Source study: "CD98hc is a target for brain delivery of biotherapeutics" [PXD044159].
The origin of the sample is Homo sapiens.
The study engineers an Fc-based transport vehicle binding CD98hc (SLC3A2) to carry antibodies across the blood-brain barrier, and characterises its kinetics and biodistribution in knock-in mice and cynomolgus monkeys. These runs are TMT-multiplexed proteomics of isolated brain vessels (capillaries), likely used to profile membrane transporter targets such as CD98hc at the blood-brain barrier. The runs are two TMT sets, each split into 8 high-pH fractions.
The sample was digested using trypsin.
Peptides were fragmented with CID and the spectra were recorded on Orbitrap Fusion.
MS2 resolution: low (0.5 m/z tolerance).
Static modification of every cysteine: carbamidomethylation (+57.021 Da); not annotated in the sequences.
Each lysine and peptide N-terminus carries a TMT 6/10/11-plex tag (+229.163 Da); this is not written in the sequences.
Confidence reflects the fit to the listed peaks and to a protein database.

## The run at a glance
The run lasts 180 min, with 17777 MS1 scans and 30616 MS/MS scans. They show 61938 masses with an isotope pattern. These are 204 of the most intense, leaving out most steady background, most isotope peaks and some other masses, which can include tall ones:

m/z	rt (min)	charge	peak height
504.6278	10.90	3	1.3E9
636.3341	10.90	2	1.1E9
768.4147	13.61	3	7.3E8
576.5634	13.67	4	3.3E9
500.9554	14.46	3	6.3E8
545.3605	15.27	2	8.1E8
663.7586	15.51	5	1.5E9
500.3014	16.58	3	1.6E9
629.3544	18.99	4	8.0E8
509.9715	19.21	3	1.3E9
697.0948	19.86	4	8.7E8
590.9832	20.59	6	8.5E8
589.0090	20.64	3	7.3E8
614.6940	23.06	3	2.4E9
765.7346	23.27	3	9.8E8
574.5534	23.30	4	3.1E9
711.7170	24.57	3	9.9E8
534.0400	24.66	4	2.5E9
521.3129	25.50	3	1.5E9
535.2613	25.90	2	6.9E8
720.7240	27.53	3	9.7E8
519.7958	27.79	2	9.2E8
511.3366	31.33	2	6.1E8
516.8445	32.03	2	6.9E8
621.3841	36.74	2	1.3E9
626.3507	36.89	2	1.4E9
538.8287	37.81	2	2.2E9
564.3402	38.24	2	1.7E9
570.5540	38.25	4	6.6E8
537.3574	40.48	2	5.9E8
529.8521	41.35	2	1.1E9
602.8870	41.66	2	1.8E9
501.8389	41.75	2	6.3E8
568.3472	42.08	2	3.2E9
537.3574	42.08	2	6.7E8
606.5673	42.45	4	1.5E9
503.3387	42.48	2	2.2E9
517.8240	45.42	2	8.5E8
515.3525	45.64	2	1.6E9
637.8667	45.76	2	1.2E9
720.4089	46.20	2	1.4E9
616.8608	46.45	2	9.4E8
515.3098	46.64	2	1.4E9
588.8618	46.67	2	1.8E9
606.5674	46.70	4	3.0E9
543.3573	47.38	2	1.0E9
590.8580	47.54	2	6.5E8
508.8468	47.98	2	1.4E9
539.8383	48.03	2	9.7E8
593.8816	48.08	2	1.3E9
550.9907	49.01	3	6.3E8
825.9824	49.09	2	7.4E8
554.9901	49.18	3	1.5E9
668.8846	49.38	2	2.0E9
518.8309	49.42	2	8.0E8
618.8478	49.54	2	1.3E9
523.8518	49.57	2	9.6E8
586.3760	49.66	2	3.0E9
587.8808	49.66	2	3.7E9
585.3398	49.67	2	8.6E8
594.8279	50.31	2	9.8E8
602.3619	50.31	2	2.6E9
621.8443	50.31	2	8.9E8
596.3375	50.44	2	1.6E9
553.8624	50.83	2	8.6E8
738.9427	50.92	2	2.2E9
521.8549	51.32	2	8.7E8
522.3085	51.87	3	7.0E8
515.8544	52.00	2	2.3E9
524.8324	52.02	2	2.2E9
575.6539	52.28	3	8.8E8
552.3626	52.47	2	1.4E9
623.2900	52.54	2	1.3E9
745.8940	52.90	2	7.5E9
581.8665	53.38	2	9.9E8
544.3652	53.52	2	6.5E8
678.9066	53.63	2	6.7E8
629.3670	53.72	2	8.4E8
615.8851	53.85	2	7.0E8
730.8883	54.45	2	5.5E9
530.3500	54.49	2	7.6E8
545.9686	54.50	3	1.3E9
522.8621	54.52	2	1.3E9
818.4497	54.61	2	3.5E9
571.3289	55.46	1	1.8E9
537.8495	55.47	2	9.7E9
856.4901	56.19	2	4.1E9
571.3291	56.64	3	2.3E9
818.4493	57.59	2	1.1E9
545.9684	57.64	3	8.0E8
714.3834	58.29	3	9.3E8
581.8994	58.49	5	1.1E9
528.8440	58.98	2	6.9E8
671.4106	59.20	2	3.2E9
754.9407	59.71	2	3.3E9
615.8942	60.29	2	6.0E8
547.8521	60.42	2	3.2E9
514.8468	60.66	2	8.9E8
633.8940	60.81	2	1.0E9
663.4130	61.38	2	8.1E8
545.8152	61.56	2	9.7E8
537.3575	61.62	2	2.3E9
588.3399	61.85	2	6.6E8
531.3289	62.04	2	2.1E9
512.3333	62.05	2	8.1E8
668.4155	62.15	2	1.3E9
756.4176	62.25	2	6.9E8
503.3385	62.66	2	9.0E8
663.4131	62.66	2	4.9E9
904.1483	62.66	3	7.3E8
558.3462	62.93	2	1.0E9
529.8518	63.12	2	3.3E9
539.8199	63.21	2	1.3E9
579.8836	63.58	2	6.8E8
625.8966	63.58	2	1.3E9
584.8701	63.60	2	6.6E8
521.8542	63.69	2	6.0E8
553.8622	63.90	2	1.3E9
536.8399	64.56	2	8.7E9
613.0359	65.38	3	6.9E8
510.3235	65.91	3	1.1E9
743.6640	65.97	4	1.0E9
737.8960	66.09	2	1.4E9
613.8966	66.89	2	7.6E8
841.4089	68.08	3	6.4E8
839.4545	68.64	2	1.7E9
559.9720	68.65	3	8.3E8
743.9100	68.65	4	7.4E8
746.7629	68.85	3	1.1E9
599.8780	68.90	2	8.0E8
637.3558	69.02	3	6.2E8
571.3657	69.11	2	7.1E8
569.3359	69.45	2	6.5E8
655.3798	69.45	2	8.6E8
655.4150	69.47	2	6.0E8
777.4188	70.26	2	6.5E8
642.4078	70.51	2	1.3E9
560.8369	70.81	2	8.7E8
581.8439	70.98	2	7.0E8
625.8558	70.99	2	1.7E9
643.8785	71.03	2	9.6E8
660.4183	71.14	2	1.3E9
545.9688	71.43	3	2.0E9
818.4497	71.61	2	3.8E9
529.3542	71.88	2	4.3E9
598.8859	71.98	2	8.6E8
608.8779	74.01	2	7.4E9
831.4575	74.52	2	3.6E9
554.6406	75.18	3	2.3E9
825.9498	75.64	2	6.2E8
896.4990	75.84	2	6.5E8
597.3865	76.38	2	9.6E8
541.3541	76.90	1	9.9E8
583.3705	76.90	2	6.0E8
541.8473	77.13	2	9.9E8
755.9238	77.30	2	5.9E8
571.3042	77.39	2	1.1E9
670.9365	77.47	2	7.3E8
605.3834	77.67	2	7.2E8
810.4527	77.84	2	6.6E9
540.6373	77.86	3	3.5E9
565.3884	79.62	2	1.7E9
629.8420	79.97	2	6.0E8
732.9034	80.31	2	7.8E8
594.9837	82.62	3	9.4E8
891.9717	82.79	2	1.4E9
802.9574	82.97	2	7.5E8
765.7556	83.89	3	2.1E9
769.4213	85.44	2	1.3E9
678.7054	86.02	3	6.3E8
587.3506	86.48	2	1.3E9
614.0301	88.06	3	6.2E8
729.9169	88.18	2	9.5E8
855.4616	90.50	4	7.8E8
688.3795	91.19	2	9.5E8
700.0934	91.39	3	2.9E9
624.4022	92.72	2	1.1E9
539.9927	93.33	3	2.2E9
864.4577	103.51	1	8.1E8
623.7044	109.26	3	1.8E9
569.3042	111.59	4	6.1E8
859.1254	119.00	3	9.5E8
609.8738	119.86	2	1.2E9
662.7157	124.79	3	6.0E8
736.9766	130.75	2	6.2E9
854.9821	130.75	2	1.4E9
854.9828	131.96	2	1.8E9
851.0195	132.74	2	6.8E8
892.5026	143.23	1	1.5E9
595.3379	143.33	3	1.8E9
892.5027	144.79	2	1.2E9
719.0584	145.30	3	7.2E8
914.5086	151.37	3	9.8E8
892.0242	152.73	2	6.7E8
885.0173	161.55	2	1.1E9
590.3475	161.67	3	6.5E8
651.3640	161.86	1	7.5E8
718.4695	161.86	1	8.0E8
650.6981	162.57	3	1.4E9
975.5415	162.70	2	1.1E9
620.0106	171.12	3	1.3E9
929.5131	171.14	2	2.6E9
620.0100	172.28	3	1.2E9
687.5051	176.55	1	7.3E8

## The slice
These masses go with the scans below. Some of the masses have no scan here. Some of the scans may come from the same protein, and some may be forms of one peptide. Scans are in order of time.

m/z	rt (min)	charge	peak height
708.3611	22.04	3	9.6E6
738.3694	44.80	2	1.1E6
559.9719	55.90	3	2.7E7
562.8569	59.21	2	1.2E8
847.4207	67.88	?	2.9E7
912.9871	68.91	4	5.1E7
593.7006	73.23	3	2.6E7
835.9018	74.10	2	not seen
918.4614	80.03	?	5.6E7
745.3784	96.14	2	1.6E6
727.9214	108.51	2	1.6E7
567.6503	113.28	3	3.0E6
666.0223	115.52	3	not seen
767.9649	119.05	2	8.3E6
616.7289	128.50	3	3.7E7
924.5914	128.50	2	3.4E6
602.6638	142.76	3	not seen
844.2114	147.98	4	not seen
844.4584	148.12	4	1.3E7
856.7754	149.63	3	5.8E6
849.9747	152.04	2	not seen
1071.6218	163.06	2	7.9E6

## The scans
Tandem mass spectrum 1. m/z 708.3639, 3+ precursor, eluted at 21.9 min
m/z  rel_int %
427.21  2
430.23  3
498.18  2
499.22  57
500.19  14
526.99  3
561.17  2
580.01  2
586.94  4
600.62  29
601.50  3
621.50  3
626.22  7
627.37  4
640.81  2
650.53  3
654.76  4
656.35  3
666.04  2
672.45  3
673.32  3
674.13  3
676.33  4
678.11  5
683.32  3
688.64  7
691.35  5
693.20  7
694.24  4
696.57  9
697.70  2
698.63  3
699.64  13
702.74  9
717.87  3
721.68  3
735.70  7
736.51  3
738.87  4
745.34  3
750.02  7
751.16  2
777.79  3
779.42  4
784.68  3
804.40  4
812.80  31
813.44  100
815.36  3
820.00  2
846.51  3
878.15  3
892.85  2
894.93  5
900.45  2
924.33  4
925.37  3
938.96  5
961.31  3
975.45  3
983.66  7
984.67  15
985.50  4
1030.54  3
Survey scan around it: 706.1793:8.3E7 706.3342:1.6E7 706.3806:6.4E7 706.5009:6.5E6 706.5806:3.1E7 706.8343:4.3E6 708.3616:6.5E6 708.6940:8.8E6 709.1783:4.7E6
Candidate: not identified

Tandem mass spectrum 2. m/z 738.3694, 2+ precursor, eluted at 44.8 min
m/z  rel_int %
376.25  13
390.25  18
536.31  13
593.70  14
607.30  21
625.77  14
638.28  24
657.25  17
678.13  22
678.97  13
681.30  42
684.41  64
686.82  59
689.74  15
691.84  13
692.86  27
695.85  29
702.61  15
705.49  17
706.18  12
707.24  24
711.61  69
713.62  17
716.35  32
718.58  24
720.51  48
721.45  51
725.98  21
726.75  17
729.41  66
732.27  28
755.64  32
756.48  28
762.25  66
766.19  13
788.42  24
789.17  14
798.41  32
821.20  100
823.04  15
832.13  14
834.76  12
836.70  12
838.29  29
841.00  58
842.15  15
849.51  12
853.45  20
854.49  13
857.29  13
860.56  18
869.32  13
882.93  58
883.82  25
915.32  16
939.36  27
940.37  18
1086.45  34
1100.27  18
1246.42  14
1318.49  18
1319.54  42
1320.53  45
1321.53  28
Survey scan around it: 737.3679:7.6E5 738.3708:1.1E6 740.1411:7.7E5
Candidate: CFTCAACK [90%]
Protein: PDZ and LIM domain protein 7 (PDLIM7, Q9NR12)
Marked peaks: y1 376.25; b1 390.25; y2 536.31; y3 607.30; b3 638.28; y4 678.13; p-H2O^2 729.41; b4 798.41; y5 838.29; b5 869.32; y6 939.36; y7 1086.45; b7 1100.27

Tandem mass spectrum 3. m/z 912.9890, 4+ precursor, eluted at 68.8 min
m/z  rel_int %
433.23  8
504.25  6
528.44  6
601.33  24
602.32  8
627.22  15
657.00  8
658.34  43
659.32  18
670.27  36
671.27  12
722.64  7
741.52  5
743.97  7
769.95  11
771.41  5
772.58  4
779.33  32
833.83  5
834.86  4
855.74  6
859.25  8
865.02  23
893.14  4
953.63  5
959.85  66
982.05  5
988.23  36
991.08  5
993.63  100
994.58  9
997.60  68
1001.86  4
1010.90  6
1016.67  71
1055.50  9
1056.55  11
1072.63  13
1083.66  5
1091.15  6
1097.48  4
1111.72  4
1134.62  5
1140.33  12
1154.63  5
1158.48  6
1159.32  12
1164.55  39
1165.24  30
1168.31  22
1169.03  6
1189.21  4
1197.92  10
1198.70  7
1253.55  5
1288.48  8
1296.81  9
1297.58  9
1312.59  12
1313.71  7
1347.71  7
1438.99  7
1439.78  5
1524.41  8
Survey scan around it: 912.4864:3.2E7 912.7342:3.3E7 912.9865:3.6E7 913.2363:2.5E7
Candidate: GGVQVPAVDISSSLGGRAVEVQGPSLESGDHGK at M+1 [35%] or GGVQ(deam)VPAVDISSSLGGRAVEVQGPSLESGDHGK [10%]
Either deamidation, or the instrument picked a heavier isotope.
Protein: Neuroblast differentiation-associated protein AHNAK (AHNAK, Q09666), if the peptide is right
Marked peaks (best match): y2 433.23; b5 670.27; b5 13C 671.27; y28^3 993.63; y17^2 997.60; b20^2 or y19^2 1055.50; b31^3 1072.63; y20^2 1111.72; y9-H2O 1140.33; y9 1158.48; b22^2 1168.31; y11 1312.59; y11 13C 1313.71

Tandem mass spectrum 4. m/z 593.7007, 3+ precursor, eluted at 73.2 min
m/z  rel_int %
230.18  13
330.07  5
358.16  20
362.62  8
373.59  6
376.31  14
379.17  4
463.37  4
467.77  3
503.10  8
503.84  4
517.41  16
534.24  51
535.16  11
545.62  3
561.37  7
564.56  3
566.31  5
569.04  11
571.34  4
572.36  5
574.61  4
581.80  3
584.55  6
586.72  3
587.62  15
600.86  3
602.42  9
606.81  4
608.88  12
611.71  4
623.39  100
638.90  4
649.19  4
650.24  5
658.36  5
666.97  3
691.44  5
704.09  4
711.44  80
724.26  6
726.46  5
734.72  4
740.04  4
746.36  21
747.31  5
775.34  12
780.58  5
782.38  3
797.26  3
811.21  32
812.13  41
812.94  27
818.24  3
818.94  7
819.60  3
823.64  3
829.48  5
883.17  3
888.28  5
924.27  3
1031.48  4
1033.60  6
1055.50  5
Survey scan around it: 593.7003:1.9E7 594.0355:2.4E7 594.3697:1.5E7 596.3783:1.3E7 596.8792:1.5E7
Candidate: QPLRPLVPDASK [99%]
Protein: PDZ and LIM domain protein 7 (PDLIM7, Q9NR12)
Marked peaks: b1 358.16; b4^2 362.62; y1 376.31; y2 463.37; b6^2 467.77; b7^2 517.41; y3 534.24; y3 13C 535.16; p-H2O^3 587.62; b9^2 623.39; y11^2 711.44; y5 746.36; y5 13C 747.31; b7 1033.60; y8 1055.50

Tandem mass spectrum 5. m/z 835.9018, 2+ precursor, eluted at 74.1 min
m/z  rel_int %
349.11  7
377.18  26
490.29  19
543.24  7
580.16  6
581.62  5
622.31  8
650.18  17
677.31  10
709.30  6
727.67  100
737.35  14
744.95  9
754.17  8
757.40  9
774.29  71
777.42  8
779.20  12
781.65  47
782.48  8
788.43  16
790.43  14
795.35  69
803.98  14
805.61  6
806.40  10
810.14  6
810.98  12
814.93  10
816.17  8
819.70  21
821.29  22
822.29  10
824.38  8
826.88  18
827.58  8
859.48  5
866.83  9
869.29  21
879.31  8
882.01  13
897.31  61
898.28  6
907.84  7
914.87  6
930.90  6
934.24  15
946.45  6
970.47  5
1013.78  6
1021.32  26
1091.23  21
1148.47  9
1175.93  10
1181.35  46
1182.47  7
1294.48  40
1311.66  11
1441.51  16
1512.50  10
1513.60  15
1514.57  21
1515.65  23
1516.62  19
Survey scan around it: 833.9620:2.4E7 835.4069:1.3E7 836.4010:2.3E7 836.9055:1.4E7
Candidate: FLCSCPPGYQGR [99%]
Protein: Neurogenic locus notch homolog protein 3 (NOTCH3, Q9UM47)
Marked peaks: a1 349.11; b1 377.18; b2 490.29; y5 580.16; a3 622.31; b3 650.18; y6 677.31; a4 709.30; b4 737.35; y7 774.29; p-H2O^2 826.88; a5 869.29; b5-H2O 879.31; b5 897.31; b5 13C 898.28; y8 934.24; y9 1021.32; b8 1148.47; y10 1181.35; y10 13C 1182.47; y11 1294.48

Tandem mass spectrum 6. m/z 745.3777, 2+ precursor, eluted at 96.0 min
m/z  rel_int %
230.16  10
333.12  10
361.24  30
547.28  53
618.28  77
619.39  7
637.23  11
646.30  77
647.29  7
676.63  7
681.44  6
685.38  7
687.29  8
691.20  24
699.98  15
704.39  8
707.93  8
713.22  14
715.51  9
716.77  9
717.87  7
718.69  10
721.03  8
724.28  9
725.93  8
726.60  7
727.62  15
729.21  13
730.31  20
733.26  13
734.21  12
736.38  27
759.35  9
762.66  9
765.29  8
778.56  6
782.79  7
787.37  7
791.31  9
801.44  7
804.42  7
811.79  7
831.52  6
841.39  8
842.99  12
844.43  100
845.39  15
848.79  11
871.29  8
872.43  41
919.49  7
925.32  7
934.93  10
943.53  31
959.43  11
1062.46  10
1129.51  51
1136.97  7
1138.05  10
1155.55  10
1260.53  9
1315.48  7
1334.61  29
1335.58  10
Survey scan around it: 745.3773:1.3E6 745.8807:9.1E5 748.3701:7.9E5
Candidate: MWVPESPVCR [99%]
Protein: Junctional cadherin 5-associated protein (JCAD, Q9P266)
Marked peaks: a1 333.12; b1 361.24; b2 547.28; y5 618.28; y5 13C 619.39; b3 646.30; b3 13C 647.29; y6-NH3 730.31; p-H2O^2 736.38; y7 844.43; y7 13C 845.39; b5 872.43; y8 943.53; b6 959.43; y9 1129.51; b8 1155.55; b9 1315.48

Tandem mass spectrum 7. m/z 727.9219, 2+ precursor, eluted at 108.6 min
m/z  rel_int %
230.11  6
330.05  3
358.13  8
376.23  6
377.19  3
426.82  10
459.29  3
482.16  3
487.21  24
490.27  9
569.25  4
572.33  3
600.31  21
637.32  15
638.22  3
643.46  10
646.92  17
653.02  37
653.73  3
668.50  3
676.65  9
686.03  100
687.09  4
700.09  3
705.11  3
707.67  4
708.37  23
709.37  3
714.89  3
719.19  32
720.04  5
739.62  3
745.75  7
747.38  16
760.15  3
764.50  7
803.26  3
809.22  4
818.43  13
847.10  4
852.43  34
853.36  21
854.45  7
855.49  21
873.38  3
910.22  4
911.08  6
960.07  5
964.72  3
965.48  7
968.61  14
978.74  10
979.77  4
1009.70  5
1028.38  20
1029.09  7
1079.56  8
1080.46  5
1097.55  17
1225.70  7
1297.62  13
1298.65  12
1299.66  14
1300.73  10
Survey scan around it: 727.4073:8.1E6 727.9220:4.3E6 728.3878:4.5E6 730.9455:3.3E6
Candidate: QELFAFNK [99%]
Protein: Lethal(2) giant larvae protein homolog 1 (LLGL1, Q15334)
Marked peaks: b1 358.13; y1 376.23; a2 459.29; b2 487.21; y2 490.27; a3 572.33; b3 600.31; y3 637.32; y3 13C 638.22; y4 708.37; y4 13C 709.37; p-H2O^2 719.19; b4 747.38; b5 818.43; y5 855.49; b6 965.48; y6 968.61; y7 1097.55

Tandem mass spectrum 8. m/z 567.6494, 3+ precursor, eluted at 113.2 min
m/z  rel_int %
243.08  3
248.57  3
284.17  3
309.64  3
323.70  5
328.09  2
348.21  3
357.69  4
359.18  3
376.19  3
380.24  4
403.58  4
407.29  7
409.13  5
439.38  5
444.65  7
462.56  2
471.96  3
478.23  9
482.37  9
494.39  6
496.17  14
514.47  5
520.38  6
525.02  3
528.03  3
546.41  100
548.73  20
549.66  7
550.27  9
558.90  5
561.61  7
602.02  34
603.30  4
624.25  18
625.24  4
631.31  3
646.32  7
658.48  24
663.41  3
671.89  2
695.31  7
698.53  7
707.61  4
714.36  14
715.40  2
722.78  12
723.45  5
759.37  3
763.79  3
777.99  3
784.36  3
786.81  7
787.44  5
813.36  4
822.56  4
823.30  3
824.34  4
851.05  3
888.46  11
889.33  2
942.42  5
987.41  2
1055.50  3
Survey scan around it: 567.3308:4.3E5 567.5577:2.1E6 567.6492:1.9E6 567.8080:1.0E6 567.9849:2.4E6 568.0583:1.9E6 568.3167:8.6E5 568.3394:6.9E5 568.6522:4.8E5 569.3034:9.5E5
Candidate: TM(ox)PALEVFAHALR [99%]
Protein: Heat shock 70 kDa protein 12B (HSPA12B, Q96MM6)
Marked peaks: y6^2 357.69; y3 359.18; y7^2 407.29; b2 478.23; y4 496.17; y5-NH3 550.27; b4 646.32; b10^2 671.89; y6 714.36; y6 13C 715.40; b5 759.37; y7 813.36; b6 888.46; b6 13C 889.33; y8 942.42; b7 987.41; y9 1055.50

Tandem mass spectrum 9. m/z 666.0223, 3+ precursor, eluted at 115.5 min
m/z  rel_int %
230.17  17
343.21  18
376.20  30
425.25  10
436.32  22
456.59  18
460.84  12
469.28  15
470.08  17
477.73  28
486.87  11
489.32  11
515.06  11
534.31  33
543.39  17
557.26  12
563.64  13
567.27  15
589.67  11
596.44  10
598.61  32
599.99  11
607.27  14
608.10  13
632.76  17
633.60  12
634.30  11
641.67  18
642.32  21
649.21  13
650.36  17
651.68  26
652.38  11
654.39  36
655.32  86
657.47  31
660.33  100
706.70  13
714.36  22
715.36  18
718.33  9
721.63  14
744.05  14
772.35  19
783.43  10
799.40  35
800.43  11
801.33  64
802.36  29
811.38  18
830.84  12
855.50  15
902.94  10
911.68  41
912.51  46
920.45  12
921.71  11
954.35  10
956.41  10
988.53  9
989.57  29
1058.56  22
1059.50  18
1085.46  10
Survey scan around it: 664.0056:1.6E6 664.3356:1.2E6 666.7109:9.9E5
Candidate: LLTPEGAFHSFGYTAR [99%]
Protein: Heat shock 70 kDa protein 12B (HSPA12B, Q96MM6)
Marked peaks: b1 343.21; y9-H2O^2 534.31; y9^2 543.39; b3 557.26; y5 567.27; b9^2 598.61; y11^2 607.27; b10^2 642.32; b4 654.39; p-H2O^3 660.33; y6 714.36; b12^2 744.05; b5 783.43; y7 801.33; y7 13C 802.36; b15^2 911.68; b8 1058.56; b8 13C 1059.50; y9 1085.46

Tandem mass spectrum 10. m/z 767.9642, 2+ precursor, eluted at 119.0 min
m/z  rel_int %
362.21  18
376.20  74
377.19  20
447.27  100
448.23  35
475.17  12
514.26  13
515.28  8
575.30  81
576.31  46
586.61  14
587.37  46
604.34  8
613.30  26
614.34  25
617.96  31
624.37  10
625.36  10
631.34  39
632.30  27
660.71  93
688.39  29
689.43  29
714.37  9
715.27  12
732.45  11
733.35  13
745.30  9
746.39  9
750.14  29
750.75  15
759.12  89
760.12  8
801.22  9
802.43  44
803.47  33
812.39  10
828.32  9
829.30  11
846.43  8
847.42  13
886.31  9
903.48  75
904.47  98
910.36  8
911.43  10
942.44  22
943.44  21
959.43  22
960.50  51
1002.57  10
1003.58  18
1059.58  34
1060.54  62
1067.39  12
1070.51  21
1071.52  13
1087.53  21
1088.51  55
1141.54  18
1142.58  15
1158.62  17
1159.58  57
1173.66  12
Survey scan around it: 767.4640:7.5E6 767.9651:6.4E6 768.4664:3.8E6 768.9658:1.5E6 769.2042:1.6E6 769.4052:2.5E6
Candidate: AM(ox)LAGSARRK [85%]
Protein: Myozenin-3 (MYOZ3, Q8TDC0)
Marked peaks: y1 376.20; y1 13C 377.19; y2-H2O 514.26; a4 604.34; y9^2 617.96; b4 632.30; y3 688.39; p-H2O^2 759.12; y5 846.43; b7 847.42; y6 903.48; b8 1003.58; y8 1087.53; b9-H2O 1141.54; b9 1159.58

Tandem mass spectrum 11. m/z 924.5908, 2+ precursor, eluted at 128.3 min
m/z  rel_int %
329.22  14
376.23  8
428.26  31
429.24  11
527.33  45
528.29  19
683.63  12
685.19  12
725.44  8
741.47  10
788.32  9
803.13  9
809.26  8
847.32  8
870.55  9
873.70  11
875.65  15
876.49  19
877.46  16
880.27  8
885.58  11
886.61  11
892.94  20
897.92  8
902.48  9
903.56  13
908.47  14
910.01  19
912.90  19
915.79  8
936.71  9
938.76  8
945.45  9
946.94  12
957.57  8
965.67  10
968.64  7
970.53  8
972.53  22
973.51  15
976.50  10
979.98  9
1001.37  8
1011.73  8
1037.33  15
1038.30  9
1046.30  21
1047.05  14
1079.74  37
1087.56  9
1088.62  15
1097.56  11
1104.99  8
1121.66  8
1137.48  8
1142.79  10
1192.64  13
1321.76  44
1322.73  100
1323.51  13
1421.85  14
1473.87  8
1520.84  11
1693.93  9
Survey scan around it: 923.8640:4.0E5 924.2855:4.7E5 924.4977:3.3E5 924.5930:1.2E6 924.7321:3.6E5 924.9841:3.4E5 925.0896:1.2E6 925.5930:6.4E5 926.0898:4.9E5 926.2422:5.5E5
Candidate: VVVPHDVGLTILK [99%]
Protein: Heat shock 70 kDa protein 12B (HSPA12B, Q96MM6)
Marked peaks: b1 329.22; y1 376.23; b2 428.26; b2 13C 429.24; b3 527.33; b3 13C 528.29; y6 873.70; b6 876.49; p-H2O^2 915.79; b7-H2O 957.57; y7 972.53; y7 13C 973.51; y8 1087.56; y10 1321.76

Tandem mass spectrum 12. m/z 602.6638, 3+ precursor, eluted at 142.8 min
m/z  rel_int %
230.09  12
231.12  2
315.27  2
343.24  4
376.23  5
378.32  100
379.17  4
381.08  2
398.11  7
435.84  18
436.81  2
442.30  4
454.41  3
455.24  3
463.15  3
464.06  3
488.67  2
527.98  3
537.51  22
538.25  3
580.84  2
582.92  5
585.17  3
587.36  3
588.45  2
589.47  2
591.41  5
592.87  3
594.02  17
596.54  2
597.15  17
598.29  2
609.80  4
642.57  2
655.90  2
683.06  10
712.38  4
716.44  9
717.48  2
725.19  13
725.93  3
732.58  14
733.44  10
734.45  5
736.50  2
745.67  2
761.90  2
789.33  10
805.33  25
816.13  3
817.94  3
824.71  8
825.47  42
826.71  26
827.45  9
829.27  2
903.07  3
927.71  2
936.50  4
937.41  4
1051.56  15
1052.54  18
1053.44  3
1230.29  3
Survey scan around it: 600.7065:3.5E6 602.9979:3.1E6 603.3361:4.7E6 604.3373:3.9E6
Candidate: unidentified

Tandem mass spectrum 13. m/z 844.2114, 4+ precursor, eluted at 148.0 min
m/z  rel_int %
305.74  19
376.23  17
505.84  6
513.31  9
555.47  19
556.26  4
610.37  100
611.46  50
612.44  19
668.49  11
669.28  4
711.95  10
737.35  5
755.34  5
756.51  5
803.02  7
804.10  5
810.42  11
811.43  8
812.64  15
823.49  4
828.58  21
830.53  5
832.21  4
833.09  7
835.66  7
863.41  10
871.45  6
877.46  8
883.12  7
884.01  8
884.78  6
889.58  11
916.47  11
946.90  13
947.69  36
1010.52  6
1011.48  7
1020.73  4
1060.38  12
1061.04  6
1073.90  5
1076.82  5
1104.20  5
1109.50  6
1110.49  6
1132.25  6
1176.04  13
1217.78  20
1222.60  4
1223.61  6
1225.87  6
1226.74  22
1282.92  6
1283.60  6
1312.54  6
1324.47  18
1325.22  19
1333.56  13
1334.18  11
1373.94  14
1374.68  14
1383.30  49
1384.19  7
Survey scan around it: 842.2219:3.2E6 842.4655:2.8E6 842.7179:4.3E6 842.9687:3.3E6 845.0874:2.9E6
Candidate: ENEGFGFVIISSLNRPESGSTITVPHK [99%]
Protein: Membrane-associated guanylate kinase, WW and PDZ domain-containing protein 2 (MAGI2, Q86UL8)
Marked peaks: y3^2 305.74; y1 376.23; y2 513.31; b8^2 555.47; y3 610.37; y3 13C 611.46; b10^2 668.49; b13-H2O^2 803.02; y5 810.42; b6 863.41; b15^2 946.90; b7 1010.52; b17^2 1060.38; y18^2 1076.82; b8 1109.50; b19^2 1132.25; b20^2 1176.04; b9 1222.60; b22^2 1282.92; b23^2 1333.56; b24-H2O^2 1373.94

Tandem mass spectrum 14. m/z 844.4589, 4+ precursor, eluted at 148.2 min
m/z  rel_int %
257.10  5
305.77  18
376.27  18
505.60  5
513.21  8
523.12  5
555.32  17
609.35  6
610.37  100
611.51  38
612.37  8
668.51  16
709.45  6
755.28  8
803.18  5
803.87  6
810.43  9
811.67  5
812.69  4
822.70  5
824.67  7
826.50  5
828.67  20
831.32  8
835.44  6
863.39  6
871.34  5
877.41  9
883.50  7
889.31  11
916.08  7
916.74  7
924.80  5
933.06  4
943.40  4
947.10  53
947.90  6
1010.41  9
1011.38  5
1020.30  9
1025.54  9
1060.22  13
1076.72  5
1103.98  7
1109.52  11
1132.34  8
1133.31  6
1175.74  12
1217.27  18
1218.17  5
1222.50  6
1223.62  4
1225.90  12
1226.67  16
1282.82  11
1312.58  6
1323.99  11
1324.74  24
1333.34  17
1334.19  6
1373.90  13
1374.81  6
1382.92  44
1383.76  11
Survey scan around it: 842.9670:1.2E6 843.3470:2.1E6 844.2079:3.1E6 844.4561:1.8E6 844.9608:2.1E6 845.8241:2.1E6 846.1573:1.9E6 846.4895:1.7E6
Candidate: ENEGFGFVIISSLNRPESGSTITVPHK at M+1 [90%]
Protein: Membrane-associated guanylate kinase, WW and PDZ domain-containing protein 2 (MAGI2, Q86UL8)
Marked peaks: y2^2 257.10; y3^2 305.77; y1 376.27; b8^2 555.32; y3 610.37; y3 13C 611.51; b10^2 668.51; y4 709.45; y5 810.43; a6 835.44; b6 863.39; y15^2 933.06; b15^2 947.10; b7 1010.41; b7 13C 1011.38; y17^2 1020.30; b17^2 1060.22; y18^2 1076.72; b8 1109.52; b19^2 1132.34; b20^2 1175.74; b21-H2O^2 1217.27; b9 1222.50; b9 13C 1223.62; b21^2 1225.90; b22^2 1282.82; b23^2 1333.34; b24-H2O^2 1373.90; b24^2 1382.92

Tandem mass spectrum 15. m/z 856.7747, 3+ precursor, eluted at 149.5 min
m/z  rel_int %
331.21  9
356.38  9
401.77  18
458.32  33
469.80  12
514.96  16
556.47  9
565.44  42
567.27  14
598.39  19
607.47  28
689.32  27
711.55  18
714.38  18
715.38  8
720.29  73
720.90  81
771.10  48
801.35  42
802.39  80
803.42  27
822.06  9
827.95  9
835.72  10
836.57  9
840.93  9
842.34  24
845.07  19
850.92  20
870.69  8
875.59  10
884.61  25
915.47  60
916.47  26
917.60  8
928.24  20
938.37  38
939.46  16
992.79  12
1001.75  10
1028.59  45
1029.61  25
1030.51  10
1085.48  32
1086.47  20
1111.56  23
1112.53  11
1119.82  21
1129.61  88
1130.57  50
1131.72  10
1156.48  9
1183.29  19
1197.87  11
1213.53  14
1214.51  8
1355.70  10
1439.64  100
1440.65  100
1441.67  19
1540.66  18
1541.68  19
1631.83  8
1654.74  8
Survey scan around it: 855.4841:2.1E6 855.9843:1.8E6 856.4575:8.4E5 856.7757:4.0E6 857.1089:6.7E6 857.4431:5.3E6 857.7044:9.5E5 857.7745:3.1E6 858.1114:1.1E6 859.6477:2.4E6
Compared with scan 9, this peptide measures about 572.26 Da heavier. Shared peaks include that scan's y5, y6, y7, y9 and y11^2. Shifted by that mass, divided by the ion's charge: scan 9's b1 to 915.47 (b6 here), b3 to 1129.61 (b8 here), b5 to 1355.70 (b10 here), b9^2 to 884.61 (b14^2 here), b10^2 to 928.24 (b15^2 here).
Candidate: TPTCLLLTPEGAFHSFGYTAR [99%]
Protein: Heat shock 70 kDa protein 12B (HSPA12B, Q96MM6)
Marked peaks: b1 331.21; b6^2 458.32; y8^2 469.80; b8^2 565.44; y5 567.27; y11-H2O^2 598.39; y11^2 607.47; b4 689.32; y6 714.38; y6 13C 715.38; y13^2 720.29; y14^2 771.10; y7 801.35; b5 802.39; b5 13C 803.42; p-H2O^3 850.92; b14-H2O^2 or y16-NH3^2 875.59; b14^2 884.61; b6 915.47; b6 13C 916.47; b15^2 928.24; y8 938.37; y8 13C 939.46; b16^2 1001.75; b7 1028.59; b7 13C 1029.61; y9 1085.48; y9 13C 1086.47; b18^2 or b8-H2O 1111.56; y20^2 1119.82; b8 1129.61; b8 13C 1130.57; y10 1156.48; b20^2 1197.87; y11 1213.53; y11 13C 1214.51; b10 1355.70; y13 1439.64; y13 13C 1440.65; y14 1540.66; y14 13C 1541.68

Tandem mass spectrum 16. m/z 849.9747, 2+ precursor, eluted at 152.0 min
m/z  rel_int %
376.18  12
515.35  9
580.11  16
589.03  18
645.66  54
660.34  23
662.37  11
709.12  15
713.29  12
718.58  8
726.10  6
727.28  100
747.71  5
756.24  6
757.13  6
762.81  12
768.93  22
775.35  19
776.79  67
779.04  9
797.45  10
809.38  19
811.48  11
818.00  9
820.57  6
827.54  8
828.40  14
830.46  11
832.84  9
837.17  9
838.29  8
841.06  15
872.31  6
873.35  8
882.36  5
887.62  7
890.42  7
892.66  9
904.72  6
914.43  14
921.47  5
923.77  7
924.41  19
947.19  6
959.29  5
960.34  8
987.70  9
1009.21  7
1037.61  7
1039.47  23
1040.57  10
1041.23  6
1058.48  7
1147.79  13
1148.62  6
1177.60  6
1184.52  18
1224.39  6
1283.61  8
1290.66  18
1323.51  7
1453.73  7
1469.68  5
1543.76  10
Candidate: WVFFDDANVK [90%]
Protein: Ubiquitin carboxyl-terminal hydrolase 53 (USP53, Q70EK8)
Marked peaks: y1 376.18; b2 515.35; y4 660.34; b3 662.37; y5 775.35; b4 809.38; p-H2O^2 841.06; y6-H2O 872.31; y6-NH3 873.35; y6 890.42; b5 924.41; y7 1037.61; b6 1039.47; b6 13C 1040.57; y8 1184.52; b8 1224.39; y9 1283.61; b9 1323.51

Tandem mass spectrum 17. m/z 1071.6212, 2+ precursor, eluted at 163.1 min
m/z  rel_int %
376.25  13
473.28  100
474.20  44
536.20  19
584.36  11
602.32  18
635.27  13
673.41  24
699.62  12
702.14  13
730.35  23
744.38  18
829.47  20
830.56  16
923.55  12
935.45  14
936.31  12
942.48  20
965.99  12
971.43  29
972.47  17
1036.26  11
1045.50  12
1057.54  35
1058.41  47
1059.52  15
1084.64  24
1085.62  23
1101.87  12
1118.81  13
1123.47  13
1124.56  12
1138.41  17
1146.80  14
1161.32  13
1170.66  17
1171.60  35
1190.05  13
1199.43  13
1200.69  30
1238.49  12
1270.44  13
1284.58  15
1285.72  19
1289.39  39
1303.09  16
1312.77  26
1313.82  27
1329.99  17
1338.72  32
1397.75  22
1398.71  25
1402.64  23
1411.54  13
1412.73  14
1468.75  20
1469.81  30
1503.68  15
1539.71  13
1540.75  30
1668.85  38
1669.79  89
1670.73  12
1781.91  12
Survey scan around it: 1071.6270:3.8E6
Candidate: MIAGQVLDIN(deam)LAAEPK [70%] or MIAGQVLDINLAAEPK at M+1 [20%]
Either deamidation, or the instrument picked a heavier isotope.
Protein: Heterogeneous nuclear ribonucleoproteins C1/C2 (HNRNPC, P07910)
Marked peaks (best match): y1 376.25; y2 473.28; y3-H2O or b4-H2O 584.36; y3 or b4 602.32; y4 673.41; b5 730.35; y5 744.38; b6 829.47; b7 942.48; y7 972.47; b8 1057.54; y8 1085.62; b9 1170.66; y9 1200.69; b10 1285.72; y10 1313.82; b11 1398.71; y11 1412.73; b12 1469.81; y12 or b13 1540.75; y14 1668.85; b14 1669.79; b14 13C 1670.73; y15 1781.91

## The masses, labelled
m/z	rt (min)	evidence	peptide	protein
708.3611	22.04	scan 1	unlabelled	-
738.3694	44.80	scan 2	CFTCAACK	PDLIM7
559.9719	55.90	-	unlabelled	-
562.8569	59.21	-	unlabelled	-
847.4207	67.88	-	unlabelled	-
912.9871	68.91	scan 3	GGVQVPAVDISSSLGGRAVEVQGPSLESGDHGK at M+1 (only a guess)	AHNAK, if the peptide is right
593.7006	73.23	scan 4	QPLRPLVPDASK	PDLIM7
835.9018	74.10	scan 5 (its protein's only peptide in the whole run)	FLCSCPPGYQGR	NOTCH3 (rests on one peptide)
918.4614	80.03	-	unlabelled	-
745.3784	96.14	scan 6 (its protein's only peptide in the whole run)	MWVPESPVCR	JCAD (rests on one peptide)
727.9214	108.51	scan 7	QELFAFNK	LLGL1
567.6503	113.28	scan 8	TM(ox)PALEVFAHALR	HSPA12B
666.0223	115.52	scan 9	LLTPEGAFHSFGYTAR	HSPA12B
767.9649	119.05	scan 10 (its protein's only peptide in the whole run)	AM(ox)LAGSARRK	MYOZ3 (rests on one peptide)
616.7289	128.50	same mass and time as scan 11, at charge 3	VVVPHDVGLTILK	HSPA12B
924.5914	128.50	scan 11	VVVPHDVGLTILK	HSPA12B
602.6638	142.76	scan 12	unlabelled	-
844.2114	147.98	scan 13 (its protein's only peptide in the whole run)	ENEGFGFVIISSLNRPESGSTITVPHK	MAGI2 (rests on one peptide)
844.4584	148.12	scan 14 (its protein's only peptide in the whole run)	ENEGFGFVIISSLNRPESGSTITVPHK at M+1	MAGI2 (rests on one peptide)
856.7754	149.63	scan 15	TPTCLLLTPEGAFHSFGYTAR	HSPA12B
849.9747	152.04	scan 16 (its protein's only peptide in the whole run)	WVFFDDANVK	USP53 (rests on one peptide)
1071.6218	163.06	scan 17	MIAGQVLDIN(deam)LAAEPK (uncertain)	HNRNPC

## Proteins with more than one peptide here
- Scans 2 and 4: 2 peptides of PDZ and LIM domain protein 7 (PDLIM7, Q9NR12). These scans cover residues 134-145 and 364-371 of its 457 residues.
- Scans 8, 9, 11 and 15: 4 peptides of Heat shock 70 kDa protein 12B (HSPA12B, Q96MM6). These scans cover residues 103-123, 166-178 and 510-522 of its 686 residues.